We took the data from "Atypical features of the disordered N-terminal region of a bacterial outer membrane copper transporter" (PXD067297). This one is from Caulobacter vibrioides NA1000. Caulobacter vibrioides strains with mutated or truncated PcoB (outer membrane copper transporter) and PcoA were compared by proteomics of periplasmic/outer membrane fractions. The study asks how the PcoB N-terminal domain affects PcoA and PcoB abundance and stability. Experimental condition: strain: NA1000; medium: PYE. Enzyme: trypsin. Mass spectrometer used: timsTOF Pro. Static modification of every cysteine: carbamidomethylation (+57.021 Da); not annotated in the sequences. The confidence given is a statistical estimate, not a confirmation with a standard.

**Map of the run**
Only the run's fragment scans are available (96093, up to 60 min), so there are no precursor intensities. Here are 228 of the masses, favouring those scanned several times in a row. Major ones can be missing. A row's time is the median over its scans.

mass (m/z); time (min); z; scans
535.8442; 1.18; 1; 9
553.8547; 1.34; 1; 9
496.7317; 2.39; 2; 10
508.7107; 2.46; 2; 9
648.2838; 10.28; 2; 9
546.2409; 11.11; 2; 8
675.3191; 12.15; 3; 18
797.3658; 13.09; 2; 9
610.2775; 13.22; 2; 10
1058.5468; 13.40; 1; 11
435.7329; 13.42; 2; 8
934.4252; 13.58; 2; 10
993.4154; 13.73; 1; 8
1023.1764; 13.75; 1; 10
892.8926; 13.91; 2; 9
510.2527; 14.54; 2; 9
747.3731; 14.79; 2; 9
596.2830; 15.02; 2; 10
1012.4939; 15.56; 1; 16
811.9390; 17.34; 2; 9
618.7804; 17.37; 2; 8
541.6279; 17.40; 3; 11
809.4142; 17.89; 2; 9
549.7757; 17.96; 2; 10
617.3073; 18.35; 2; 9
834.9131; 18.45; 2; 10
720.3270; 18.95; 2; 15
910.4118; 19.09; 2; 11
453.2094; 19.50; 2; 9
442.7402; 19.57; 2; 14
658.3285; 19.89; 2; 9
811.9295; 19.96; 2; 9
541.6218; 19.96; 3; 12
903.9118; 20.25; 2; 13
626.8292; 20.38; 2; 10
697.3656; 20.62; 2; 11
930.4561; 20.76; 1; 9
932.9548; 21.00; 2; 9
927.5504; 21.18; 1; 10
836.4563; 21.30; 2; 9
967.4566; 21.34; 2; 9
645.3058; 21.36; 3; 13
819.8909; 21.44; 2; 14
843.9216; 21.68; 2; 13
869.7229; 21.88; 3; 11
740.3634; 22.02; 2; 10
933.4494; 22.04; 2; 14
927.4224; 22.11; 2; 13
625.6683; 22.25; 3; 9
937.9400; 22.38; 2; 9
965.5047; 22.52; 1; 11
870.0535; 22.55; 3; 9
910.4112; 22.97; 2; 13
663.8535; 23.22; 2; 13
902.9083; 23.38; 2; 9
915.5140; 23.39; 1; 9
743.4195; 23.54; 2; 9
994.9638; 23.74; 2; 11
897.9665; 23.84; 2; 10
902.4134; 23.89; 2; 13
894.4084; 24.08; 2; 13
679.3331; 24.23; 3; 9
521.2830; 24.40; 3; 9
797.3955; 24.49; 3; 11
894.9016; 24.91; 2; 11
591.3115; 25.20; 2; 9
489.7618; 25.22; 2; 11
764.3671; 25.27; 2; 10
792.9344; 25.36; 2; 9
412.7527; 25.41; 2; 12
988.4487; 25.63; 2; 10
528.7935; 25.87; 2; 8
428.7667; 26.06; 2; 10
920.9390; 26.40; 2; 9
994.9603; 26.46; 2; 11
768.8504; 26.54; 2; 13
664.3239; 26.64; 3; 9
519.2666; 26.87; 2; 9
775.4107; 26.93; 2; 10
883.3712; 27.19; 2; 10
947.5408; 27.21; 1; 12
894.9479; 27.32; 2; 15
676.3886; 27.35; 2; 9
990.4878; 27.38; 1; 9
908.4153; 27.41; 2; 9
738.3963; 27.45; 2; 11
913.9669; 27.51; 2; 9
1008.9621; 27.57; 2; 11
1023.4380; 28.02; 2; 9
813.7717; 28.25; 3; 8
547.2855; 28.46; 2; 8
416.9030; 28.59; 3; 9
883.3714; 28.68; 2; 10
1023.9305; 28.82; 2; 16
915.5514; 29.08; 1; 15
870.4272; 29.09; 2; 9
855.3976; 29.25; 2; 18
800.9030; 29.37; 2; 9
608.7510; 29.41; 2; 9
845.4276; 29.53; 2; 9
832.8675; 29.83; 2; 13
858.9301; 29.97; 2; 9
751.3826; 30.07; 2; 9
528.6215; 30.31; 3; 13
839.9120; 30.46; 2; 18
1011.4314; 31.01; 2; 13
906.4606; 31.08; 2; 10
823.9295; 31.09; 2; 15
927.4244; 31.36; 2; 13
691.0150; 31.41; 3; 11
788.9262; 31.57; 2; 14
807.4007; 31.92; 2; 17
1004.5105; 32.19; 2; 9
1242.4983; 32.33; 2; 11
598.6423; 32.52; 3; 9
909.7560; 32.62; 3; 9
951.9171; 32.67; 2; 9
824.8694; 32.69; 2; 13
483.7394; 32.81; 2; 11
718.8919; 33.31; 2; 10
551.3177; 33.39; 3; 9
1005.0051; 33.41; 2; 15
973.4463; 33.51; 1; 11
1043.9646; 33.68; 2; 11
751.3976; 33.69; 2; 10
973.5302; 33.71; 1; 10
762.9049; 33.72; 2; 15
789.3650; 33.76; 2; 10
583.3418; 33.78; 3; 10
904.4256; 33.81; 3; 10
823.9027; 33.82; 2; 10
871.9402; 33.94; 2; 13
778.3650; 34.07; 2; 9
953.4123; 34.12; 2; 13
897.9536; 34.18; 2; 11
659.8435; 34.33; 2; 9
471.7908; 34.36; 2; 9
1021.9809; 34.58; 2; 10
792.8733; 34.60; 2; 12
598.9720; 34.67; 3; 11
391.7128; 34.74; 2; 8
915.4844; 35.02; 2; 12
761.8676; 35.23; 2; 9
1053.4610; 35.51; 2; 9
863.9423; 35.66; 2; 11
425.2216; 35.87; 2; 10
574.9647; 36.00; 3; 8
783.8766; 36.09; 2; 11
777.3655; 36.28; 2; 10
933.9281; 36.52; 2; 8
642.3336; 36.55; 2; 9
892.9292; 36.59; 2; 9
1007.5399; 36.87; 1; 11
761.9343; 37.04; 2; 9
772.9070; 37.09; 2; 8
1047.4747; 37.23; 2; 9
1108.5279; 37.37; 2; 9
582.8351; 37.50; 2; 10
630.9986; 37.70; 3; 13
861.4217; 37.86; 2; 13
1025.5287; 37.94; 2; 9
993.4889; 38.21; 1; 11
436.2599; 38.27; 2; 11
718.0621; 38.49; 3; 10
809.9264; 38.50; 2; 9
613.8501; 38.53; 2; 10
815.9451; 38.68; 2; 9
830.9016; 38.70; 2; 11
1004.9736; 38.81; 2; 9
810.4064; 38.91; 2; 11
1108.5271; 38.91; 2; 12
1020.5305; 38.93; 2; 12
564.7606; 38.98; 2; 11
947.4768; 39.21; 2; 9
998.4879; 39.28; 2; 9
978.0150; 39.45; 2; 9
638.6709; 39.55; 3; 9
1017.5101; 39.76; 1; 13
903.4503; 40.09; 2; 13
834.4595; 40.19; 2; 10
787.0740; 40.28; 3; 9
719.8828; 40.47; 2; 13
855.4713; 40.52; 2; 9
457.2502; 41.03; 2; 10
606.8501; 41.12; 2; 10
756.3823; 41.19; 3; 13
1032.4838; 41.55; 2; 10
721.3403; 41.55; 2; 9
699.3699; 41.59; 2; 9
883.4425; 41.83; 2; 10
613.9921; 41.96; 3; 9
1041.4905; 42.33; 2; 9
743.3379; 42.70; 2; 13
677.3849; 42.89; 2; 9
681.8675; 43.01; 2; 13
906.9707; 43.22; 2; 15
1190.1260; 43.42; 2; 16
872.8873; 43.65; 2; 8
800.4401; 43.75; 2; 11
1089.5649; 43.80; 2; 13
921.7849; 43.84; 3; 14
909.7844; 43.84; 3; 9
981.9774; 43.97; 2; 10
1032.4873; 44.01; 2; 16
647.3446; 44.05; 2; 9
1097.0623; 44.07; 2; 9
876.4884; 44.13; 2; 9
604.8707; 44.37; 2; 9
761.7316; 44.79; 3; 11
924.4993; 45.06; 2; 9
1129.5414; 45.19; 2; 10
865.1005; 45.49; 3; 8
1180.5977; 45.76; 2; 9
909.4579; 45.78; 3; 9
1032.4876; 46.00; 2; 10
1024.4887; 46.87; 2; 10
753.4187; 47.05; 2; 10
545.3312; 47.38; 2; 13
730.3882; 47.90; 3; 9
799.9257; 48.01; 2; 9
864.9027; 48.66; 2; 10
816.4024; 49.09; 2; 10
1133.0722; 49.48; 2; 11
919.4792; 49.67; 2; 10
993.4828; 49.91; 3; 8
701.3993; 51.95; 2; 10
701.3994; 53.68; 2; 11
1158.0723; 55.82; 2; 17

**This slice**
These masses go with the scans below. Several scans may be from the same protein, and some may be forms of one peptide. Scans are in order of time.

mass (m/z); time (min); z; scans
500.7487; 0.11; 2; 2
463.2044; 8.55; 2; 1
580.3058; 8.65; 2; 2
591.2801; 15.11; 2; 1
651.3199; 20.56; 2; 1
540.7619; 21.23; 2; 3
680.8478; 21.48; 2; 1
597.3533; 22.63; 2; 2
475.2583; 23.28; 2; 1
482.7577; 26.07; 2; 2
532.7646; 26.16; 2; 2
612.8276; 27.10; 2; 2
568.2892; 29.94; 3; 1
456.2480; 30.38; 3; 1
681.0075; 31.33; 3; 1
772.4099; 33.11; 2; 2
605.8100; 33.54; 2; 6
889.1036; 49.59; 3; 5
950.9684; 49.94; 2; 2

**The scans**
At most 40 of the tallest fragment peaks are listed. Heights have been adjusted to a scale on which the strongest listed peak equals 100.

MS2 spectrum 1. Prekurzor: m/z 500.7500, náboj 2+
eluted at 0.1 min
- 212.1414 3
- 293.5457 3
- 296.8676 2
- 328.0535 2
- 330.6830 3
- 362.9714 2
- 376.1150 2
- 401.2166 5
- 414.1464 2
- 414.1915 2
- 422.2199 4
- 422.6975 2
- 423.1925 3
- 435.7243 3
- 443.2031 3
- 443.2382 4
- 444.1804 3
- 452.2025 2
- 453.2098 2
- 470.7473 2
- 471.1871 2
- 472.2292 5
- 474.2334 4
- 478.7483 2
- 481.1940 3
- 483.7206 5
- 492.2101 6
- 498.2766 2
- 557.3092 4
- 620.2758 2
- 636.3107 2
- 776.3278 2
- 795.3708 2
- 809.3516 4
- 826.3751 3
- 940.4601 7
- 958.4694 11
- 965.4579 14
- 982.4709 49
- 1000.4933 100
Plausible peptides: none found

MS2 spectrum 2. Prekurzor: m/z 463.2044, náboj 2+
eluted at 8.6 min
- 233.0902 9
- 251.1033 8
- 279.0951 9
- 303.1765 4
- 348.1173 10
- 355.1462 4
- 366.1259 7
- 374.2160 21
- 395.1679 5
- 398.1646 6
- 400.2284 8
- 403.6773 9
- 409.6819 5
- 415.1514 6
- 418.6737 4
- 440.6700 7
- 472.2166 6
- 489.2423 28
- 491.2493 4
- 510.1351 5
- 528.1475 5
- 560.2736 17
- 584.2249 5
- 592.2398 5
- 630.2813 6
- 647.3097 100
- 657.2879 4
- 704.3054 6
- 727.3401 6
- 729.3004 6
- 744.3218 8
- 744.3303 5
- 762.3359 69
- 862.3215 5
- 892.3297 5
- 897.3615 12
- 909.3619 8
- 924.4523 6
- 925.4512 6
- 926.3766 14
Plausible peptides: {"YDSADAQR": "confident, 99%"}
Annotated peaks:
251.1033,a2
279.0951,b2
303.1765,y2
348.1173,b3-18
366.1259,b3
374.2160,y3
472.2166,y4-17
489.2423,y4
560.2736,y5
630.2813,y6-17
647.3097,y6
744.3303,y7-18
762.3359,y7

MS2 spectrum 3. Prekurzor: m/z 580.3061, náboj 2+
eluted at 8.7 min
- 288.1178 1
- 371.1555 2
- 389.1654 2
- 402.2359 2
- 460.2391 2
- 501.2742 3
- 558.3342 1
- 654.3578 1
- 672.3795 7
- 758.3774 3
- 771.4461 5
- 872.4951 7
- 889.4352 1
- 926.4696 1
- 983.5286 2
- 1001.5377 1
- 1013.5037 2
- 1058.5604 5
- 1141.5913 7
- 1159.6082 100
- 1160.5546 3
Plausible peptides: {"TGETVNRPASK": "confident, 99%"}
Annotated peaks:
288.1178,b3
371.1555,b4-18
389.1654,b4
402.2359,y4
501.2742,y9(2+)
558.3342,y5
654.3578,y6-18
672.3795,y6
758.3774,b7
771.4461,y7
872.4951,y8
926.4696,b9
983.5286,y9-18
1001.5377,y9
1013.5037,b10
1058.5604,y10
1159.6082,precursor

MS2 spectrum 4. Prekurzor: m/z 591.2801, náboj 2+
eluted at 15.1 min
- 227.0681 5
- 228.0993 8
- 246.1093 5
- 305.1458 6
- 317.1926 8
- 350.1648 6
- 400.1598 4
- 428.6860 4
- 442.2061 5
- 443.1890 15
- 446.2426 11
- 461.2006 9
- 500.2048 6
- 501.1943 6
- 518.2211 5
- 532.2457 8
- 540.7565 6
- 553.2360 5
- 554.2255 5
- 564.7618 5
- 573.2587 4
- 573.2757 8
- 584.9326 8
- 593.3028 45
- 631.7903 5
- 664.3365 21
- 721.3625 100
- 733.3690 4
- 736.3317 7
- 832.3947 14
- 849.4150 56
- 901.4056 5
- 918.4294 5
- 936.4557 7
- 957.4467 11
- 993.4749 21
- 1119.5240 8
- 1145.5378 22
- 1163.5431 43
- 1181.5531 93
Plausible peptides: {"TSGSQGAFEAAR": "confident, 99%"}
Annotated peaks:
228.0993,b3-18
246.1093,b3
317.1926,y3
443.1890,b5-18
446.2426,y4
461.2006,b5
500.2048,b6-18
501.1943,b6-17
518.2211,b6
532.2457,y11-17(2+)
540.7565,y11(2+)
593.3028,y5
664.3365,y6
721.3625,y7
736.3317,b8
832.3947,y8-17
849.4150,y8
918.4294,y9-18
936.4557,y9
993.4749,y10
1181.5531,precursor

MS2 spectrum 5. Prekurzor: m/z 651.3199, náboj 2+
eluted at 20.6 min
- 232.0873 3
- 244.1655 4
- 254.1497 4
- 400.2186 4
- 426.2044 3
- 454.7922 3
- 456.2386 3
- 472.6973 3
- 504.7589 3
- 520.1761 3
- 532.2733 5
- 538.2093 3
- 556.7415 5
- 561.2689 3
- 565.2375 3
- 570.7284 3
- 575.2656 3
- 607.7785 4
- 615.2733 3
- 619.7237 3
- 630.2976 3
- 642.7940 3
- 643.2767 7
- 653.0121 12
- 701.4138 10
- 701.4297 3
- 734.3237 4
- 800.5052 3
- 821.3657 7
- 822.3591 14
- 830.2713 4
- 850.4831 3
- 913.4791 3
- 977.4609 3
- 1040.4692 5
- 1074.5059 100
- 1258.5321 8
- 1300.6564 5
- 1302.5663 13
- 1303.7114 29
Plausible peptides: {"VQPGVSSDELDR": "leaning, 80%"}
Annotated peaks:
254.1497,int(PGV)
532.2733,y4
734.3237,y6
821.3657,y7
977.4609,y9
1074.5059,y10

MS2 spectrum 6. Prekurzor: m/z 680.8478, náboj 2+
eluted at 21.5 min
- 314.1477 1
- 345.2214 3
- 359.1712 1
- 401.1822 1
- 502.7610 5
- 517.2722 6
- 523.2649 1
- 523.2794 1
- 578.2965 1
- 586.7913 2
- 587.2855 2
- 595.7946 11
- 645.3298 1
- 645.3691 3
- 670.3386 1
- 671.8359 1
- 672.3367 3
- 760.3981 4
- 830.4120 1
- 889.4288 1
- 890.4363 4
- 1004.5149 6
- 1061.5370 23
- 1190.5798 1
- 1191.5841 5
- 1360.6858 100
Plausible peptides: {"AVEGPFDKGDAVR": "confident, 99%"}
Annotated peaks:
345.2214,y3
502.7610,y9(2+)
517.2722,y5
586.7913,y11-18(2+)
587.2855,y11-17(2+)
595.7946,y11(2+)
645.3298,y12(2+)
645.3691,y6
671.8359,precursor-18(2+)
672.3367,precursor-17(2+)
760.3981,y7
890.4363,y8-17
1004.5149,y9
1061.5370,y10
1190.5798,y11
1360.6858,precursor

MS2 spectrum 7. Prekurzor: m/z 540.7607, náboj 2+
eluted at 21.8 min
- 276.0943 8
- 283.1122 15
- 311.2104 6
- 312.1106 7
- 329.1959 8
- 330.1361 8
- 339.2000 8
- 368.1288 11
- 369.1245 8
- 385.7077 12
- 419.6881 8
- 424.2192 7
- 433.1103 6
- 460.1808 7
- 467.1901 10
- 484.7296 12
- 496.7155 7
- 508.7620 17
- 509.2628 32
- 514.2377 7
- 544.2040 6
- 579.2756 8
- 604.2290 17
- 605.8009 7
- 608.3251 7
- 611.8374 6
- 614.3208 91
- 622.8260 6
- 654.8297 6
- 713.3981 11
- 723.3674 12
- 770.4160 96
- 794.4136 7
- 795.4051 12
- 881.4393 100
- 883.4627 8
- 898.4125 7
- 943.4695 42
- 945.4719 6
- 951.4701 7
Plausible peptides: {"M[Oxidation]YGVGEVGPR": "fairly confident, 90%"}
Annotated peaks:
283.1122,a2
329.1959,y3
368.1288,b3
385.7077,y8(2+)
467.1901,b4
508.7620,precursor-64(2+)
614.3208,y6
713.3981,y7
770.4160,y8

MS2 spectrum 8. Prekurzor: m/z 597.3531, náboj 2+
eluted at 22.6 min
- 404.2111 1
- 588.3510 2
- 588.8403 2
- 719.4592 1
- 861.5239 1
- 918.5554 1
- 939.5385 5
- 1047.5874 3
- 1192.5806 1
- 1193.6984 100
Plausible peptides: {"PRPLAAIAAGEK": "fairly confident, 90%"}
Annotated peaks:
404.2111,y4
588.8403,precursor-17(2+)
861.5239,b9
1047.5874,b11
1193.6984,precursor

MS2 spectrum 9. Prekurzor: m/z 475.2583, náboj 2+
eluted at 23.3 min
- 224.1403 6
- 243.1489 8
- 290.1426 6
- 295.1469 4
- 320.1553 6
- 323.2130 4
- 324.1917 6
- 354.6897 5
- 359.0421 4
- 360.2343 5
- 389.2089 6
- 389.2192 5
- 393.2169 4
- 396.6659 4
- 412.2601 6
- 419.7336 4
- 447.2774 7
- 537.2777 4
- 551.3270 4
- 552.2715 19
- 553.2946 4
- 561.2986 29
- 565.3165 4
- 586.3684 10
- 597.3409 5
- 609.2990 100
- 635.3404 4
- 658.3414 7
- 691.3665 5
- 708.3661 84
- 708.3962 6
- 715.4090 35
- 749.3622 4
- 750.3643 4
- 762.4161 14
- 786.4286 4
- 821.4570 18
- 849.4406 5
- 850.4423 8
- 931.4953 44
Plausible peptides: {"QLVGYVDR": "confident, 99%"}
Annotated peaks:
224.1403,b2-18
290.1426,y2
323.2130,b3-18
324.1917,b3-17
354.6897,y6(2+)
389.2192,y3
552.2715,y4
561.2986,b5
609.2990,y5
708.3661,y6
821.4570,y7

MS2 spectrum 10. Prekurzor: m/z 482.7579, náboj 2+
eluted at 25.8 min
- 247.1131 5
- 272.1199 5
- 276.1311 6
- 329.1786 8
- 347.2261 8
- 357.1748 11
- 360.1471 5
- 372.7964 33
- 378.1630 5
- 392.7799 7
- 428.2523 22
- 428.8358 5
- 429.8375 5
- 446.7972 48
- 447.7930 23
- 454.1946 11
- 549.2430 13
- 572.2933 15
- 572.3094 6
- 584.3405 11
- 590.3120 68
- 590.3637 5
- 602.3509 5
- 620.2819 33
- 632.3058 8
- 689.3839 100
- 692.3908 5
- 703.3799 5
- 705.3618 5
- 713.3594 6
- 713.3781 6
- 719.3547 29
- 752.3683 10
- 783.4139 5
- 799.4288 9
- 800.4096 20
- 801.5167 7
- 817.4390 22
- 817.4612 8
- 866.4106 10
Plausible peptides: {"FQVGEGLKS": "confident, 99%"}
Annotated peaks:
276.1311,b2
347.2261,y3
357.1748,int(GEGL)
572.3094,y6-18
590.3120,y6
689.3839,y7
713.3594,b7-18
799.4288,y8-18
800.4096,y8-17
817.4390,y8

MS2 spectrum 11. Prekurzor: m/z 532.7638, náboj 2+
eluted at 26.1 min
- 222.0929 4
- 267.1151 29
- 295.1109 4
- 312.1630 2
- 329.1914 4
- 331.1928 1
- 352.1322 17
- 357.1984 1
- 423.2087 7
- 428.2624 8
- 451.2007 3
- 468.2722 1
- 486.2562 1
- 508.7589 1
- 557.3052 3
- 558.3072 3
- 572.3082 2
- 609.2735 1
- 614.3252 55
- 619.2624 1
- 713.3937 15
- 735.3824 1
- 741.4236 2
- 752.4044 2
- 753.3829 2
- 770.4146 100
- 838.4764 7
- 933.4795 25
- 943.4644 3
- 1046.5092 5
Relative to scan 7, the neutral mass is about 15.99 Da lighter. Shared peaks include scan 7's y3, y6, y7 and y8. Shifted by that mass: scan 7's b3 to 352.1322, b4 to 451.2007.
Plausible peptides: {"MYGVGEVGPR": "confident, 99%"}
Annotated peaks:
267.1151,a2
295.1109,b2
312.1630,y3-17
329.1914,y3
352.1322,b3
357.1984,y7(2+)
423.2087,a4
428.2624,y4
451.2007,b4
557.3052,y5
614.3252,y6
713.3937,y7
752.4044,y8-18
753.3829,y8-17
770.4146,y8
933.4795,y9

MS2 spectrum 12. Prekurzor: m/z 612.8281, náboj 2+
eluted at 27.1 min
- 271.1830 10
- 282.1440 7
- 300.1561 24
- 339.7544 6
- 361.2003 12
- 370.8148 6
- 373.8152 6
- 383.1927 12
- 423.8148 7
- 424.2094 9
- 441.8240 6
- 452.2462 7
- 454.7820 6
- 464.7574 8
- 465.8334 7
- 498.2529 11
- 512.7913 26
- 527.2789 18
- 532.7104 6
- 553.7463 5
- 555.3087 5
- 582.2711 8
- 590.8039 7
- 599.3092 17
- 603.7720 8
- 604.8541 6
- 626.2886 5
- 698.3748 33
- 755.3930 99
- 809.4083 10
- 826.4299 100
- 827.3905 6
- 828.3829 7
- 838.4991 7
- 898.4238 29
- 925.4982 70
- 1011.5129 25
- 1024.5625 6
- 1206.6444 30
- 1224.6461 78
Plausible peptides: {"EAVVAGVTHWR": "confident, 99%"}
Annotated peaks:
282.1440,b3-18
300.1561,b3
361.2003,y2
452.2462,b5-18
498.2529,y3
512.7913,y9(2+)
527.2789,b6
582.2711,y4-17
599.3092,y4
698.3748,y5
755.3930,y6
809.4083,y7-17
826.4299,y7
925.4982,y8
1024.5625,y9
1224.6461,precursor

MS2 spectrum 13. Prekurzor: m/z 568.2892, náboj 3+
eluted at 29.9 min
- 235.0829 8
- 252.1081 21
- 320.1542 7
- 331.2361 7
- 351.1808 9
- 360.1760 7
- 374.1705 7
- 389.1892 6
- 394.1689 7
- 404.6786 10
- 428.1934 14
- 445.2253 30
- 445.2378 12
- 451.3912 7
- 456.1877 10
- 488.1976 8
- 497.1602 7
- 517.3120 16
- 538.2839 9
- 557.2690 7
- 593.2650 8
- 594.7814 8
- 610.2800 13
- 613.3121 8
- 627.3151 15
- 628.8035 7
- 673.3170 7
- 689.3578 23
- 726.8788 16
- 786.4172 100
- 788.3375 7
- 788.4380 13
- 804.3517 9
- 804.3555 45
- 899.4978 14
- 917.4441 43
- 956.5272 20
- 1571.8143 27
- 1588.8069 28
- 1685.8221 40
Plausible peptides: {"NHVVCHGIPGDWALK": "confident, 99%"}
Annotated peaks:
235.0829,b2-17
252.1081,b2
331.2361,y3
351.1808,b3
374.1705,b6(2+)
394.1689,b7-17(2+)
456.1877,int(PGDW)
517.3120,y4
538.2839,y10-18(2+)
610.2800,b5
627.3151,y11(2+)
689.3578,y6
786.4172,y7
804.3555,b7
899.4978,y8
917.4441,b8
956.5272,y9
1588.8069,y14

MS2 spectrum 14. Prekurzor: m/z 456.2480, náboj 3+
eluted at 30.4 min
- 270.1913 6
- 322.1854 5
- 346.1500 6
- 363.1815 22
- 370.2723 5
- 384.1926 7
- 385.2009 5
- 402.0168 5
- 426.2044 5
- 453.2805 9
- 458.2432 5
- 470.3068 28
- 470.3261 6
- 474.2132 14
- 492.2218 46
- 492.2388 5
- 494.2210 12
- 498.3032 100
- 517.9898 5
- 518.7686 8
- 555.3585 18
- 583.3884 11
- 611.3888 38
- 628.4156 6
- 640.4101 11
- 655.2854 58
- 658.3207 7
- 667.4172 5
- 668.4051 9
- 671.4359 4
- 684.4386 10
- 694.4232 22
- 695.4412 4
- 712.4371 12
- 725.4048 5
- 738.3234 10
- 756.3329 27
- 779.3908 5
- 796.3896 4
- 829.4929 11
Plausible peptides: {"RLVEITYEGMR": "fairly confident, 90%"}
Annotated peaks:
270.1913,b2
346.1500,y3-17
363.1815,y3
426.2044,y7-18(2+)
470.3068,a4
474.2132,y4-18
492.2218,y4
498.3032,b4
583.3884,a5
611.3888,b5
655.2854,y5
684.4386,a6
694.4232,b6-18
712.4371,b6
738.3234,y6-18
756.3329,y6

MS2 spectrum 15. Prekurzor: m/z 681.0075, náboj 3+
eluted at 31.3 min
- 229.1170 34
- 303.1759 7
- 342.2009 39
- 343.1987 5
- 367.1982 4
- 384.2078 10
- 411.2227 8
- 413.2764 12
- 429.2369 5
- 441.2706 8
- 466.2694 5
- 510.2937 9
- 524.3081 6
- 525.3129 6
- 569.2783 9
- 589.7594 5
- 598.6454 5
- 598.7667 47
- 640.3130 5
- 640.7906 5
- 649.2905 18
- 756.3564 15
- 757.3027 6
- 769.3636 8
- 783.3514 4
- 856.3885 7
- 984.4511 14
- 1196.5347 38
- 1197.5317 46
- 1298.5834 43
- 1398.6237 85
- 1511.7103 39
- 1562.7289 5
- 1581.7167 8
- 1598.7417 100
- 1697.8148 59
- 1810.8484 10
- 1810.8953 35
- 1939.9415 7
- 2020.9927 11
Plausible peptides: no reliable match
Seems to contain ions of: VELVSITTPDQSEAEHQR (3+), giving b2 229.1170, y2 303.1759, b3 342.2009, b4 441.2706, y4 569.2783, y5 640.3130, y6 769.3636, y7 856.3885, y8 984.4511, y10 1196.5347, y12 1398.6237, y13 1511.7103, y14 1598.7417, y15 1697.8148, y16 1810.8953, y17 1939.9415

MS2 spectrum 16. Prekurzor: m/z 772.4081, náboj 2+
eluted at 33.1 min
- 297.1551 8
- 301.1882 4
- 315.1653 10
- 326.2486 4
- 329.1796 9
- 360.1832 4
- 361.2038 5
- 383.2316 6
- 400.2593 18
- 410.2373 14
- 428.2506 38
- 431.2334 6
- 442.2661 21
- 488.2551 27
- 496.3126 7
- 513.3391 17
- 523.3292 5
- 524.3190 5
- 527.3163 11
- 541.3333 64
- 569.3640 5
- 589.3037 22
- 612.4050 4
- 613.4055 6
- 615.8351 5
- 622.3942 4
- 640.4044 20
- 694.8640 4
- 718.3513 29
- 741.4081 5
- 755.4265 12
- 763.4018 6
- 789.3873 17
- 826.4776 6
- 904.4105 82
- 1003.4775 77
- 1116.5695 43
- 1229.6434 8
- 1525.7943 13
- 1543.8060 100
Plausible peptides: {"VGSALLVDAETGAANR": "confident, 99%"}
Annotated peaks:
297.1551,b4-18
315.1653,b4
329.1796,int(GSAL)
410.2373,b5-18
428.2506,b5
431.2334,y4
488.2551,y5
513.3391,a6
523.3292,b6-18
541.3333,b6
589.3037,y6
612.4050,a7
622.3942,b7-18
640.4044,b7
718.3513,y7
755.4265,b8
763.4018,precursor-18(2+)
789.3873,y8
826.4776,b9
904.4105,y9
1003.4775,y10
1116.5695,y11
1229.6434,y12
1543.8060,precursor

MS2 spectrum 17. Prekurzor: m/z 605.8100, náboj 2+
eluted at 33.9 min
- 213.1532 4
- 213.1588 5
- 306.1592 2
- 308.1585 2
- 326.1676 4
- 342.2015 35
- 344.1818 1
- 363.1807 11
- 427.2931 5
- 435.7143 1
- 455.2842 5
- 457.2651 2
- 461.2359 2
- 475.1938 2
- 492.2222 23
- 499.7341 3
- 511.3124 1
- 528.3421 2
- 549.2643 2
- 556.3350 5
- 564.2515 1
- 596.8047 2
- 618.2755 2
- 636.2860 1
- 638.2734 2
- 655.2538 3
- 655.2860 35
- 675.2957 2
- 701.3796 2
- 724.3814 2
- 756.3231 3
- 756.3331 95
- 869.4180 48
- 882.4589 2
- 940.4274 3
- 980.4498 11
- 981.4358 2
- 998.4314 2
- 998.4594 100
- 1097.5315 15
Against scan 14, the neutral mass is about 156.12 Da lighter. Recurring here: that scan's y3, y4, y5 and y6.
Plausible peptides: {"LVEITYEGMR": "confident, 99%"}
Annotated peaks:
213.1588,b2
306.1592,y2
326.1676,int(EIT-18)
342.2015,b3
344.1818,int(EIT)
363.1807,y3
427.2931,a4
455.2842,b4
475.1938,y4-17
492.2222,y4
499.7341,y8(2+)
528.3421,a5
549.2643,y9(2+)
556.3350,b5
596.8047,precursor-18(2+)
655.2860,y5
701.3796,b6-18
756.3331,y6
869.4180,y7
980.4498,y8-18
981.4358,y8-17
998.4594,y8
1097.5315,y9

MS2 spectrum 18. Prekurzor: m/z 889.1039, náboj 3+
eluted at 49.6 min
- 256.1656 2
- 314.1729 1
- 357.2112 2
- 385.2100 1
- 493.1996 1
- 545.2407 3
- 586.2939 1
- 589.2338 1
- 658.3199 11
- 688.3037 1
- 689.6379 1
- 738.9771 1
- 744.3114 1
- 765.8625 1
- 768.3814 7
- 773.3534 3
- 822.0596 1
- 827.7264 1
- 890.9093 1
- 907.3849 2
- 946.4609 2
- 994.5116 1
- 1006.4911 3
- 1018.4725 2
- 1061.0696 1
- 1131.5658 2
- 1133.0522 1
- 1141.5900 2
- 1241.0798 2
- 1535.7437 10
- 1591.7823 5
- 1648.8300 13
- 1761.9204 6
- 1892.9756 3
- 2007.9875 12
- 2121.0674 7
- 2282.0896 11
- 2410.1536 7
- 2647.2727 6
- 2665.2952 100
Plausible peptides: {"LAAECLDMLIPHVQPGVSSDELDR": "fairly confident, 90%"}
Annotated peaks:
256.1656,b3
385.2100,b4
545.2407,b5
658.3199,b6
768.3814,y14(2+)
773.3534,b7
1241.0798,y22(2+)
1535.7437,y14
1591.7823,b14
1648.8300,y15
1761.9204,y16
1892.9756,y17
2007.9875,y18
2121.0674,y19
2410.1536,y21
2665.2952,precursor

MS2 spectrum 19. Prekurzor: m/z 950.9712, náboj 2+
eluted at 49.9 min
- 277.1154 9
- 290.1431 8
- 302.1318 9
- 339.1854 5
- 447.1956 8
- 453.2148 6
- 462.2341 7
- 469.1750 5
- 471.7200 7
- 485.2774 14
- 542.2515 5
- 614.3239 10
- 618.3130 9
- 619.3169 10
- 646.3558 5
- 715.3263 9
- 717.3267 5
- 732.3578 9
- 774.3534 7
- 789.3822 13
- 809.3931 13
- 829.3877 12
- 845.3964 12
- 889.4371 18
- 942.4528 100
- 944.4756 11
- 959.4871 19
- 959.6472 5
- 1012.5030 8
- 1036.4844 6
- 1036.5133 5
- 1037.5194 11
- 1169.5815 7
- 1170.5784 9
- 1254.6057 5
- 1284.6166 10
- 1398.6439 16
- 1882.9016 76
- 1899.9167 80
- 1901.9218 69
Plausible peptides: {"EFILDNGGLPACLYYR": "confident, 99%"}
Annotated peaks:
277.1154,b2
485.2774,b4-18
614.3239,y4
618.3130,b5
715.3263,b6-17
732.3578,b6
774.3534,y5
789.3822,b7
829.3877,b8-17
845.3964,y6
942.4528,y7
959.4871,b9
1169.5815,y10
1170.5784,y10 isotope
1398.6439,y12
Further peaks fit a co-eluting peptide: TQTDLSAFFGADLATADR (2+), giving y2 290.1431, y4 462.2341, y6 646.3558, y9 889.4371, y12 1254.6057

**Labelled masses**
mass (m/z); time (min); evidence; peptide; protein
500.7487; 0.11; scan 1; unlabelled; -
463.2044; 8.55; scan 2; YDSADAQR; proB
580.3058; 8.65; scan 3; TGETVNRPASK; hup
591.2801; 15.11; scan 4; TSGSQGAFEAAR; proB
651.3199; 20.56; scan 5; VQPGVSSDELDR (uncertain); map, if the peptide is right
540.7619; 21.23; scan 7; M[Oxidation]YGVGEVGPR; map
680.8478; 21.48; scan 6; AVEGPFDKGDAVR; proB
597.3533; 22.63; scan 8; PRPLAAIAAGEK; proB
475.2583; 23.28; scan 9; QLVGYVDR; Transporter, sodium/bile acid symporter family (A0A0H3C8P0)
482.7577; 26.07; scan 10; FQVGEGLKS; hup
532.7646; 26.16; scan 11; MYGVGEVGPR; map
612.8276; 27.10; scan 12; EAVVAGVTHWR; Transporter, sodium/bile acid symporter family (A0A0H3C8P0)
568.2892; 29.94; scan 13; NHVVCHGIPGDWALK; map
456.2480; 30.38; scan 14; RLVEITYEGMR; map
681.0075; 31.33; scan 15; unlabelled; -
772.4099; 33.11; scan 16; VGSALLVDAETGAANR; proB
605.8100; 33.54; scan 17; LVEITYEGMR; map
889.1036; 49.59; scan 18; LAAECLDMLIPHVQPGVSSDELDR; map
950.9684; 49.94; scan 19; EFILDNGGLPACLYYR; map

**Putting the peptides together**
- Scans 2, 4, 6, 8 and 16: 5 peptides of Glutamate 5-kinase (proB, B8GYI6). These scans cover residues 2-13, 19-34, 250-261, 312-324 and 340-347 of its 377 residues.
- Scans 3 and 10: 2 peptides of DNA-binding protein HU (hup, B8GX11). These scans cover residues 66-76 and 80-88 of its 92 residues.
- Scans 7, 11, 13, 14, 17, 18 and 19: 6 peptides of Methionine aminopeptidase (map, A0A0H3C9X3). These scans cover residues 35-58, 62-77, 88-102, 125-134 and 137-147 of its 276 residues. Scan 5 may belong here too.
- Scans 9 and 12: 2 peptides of Transporter, sodium/bile acid symporter family (CCNA_01729, A0A0H3C8P0). These scans cover residues 70-80 and 207-214 of its 337 residues.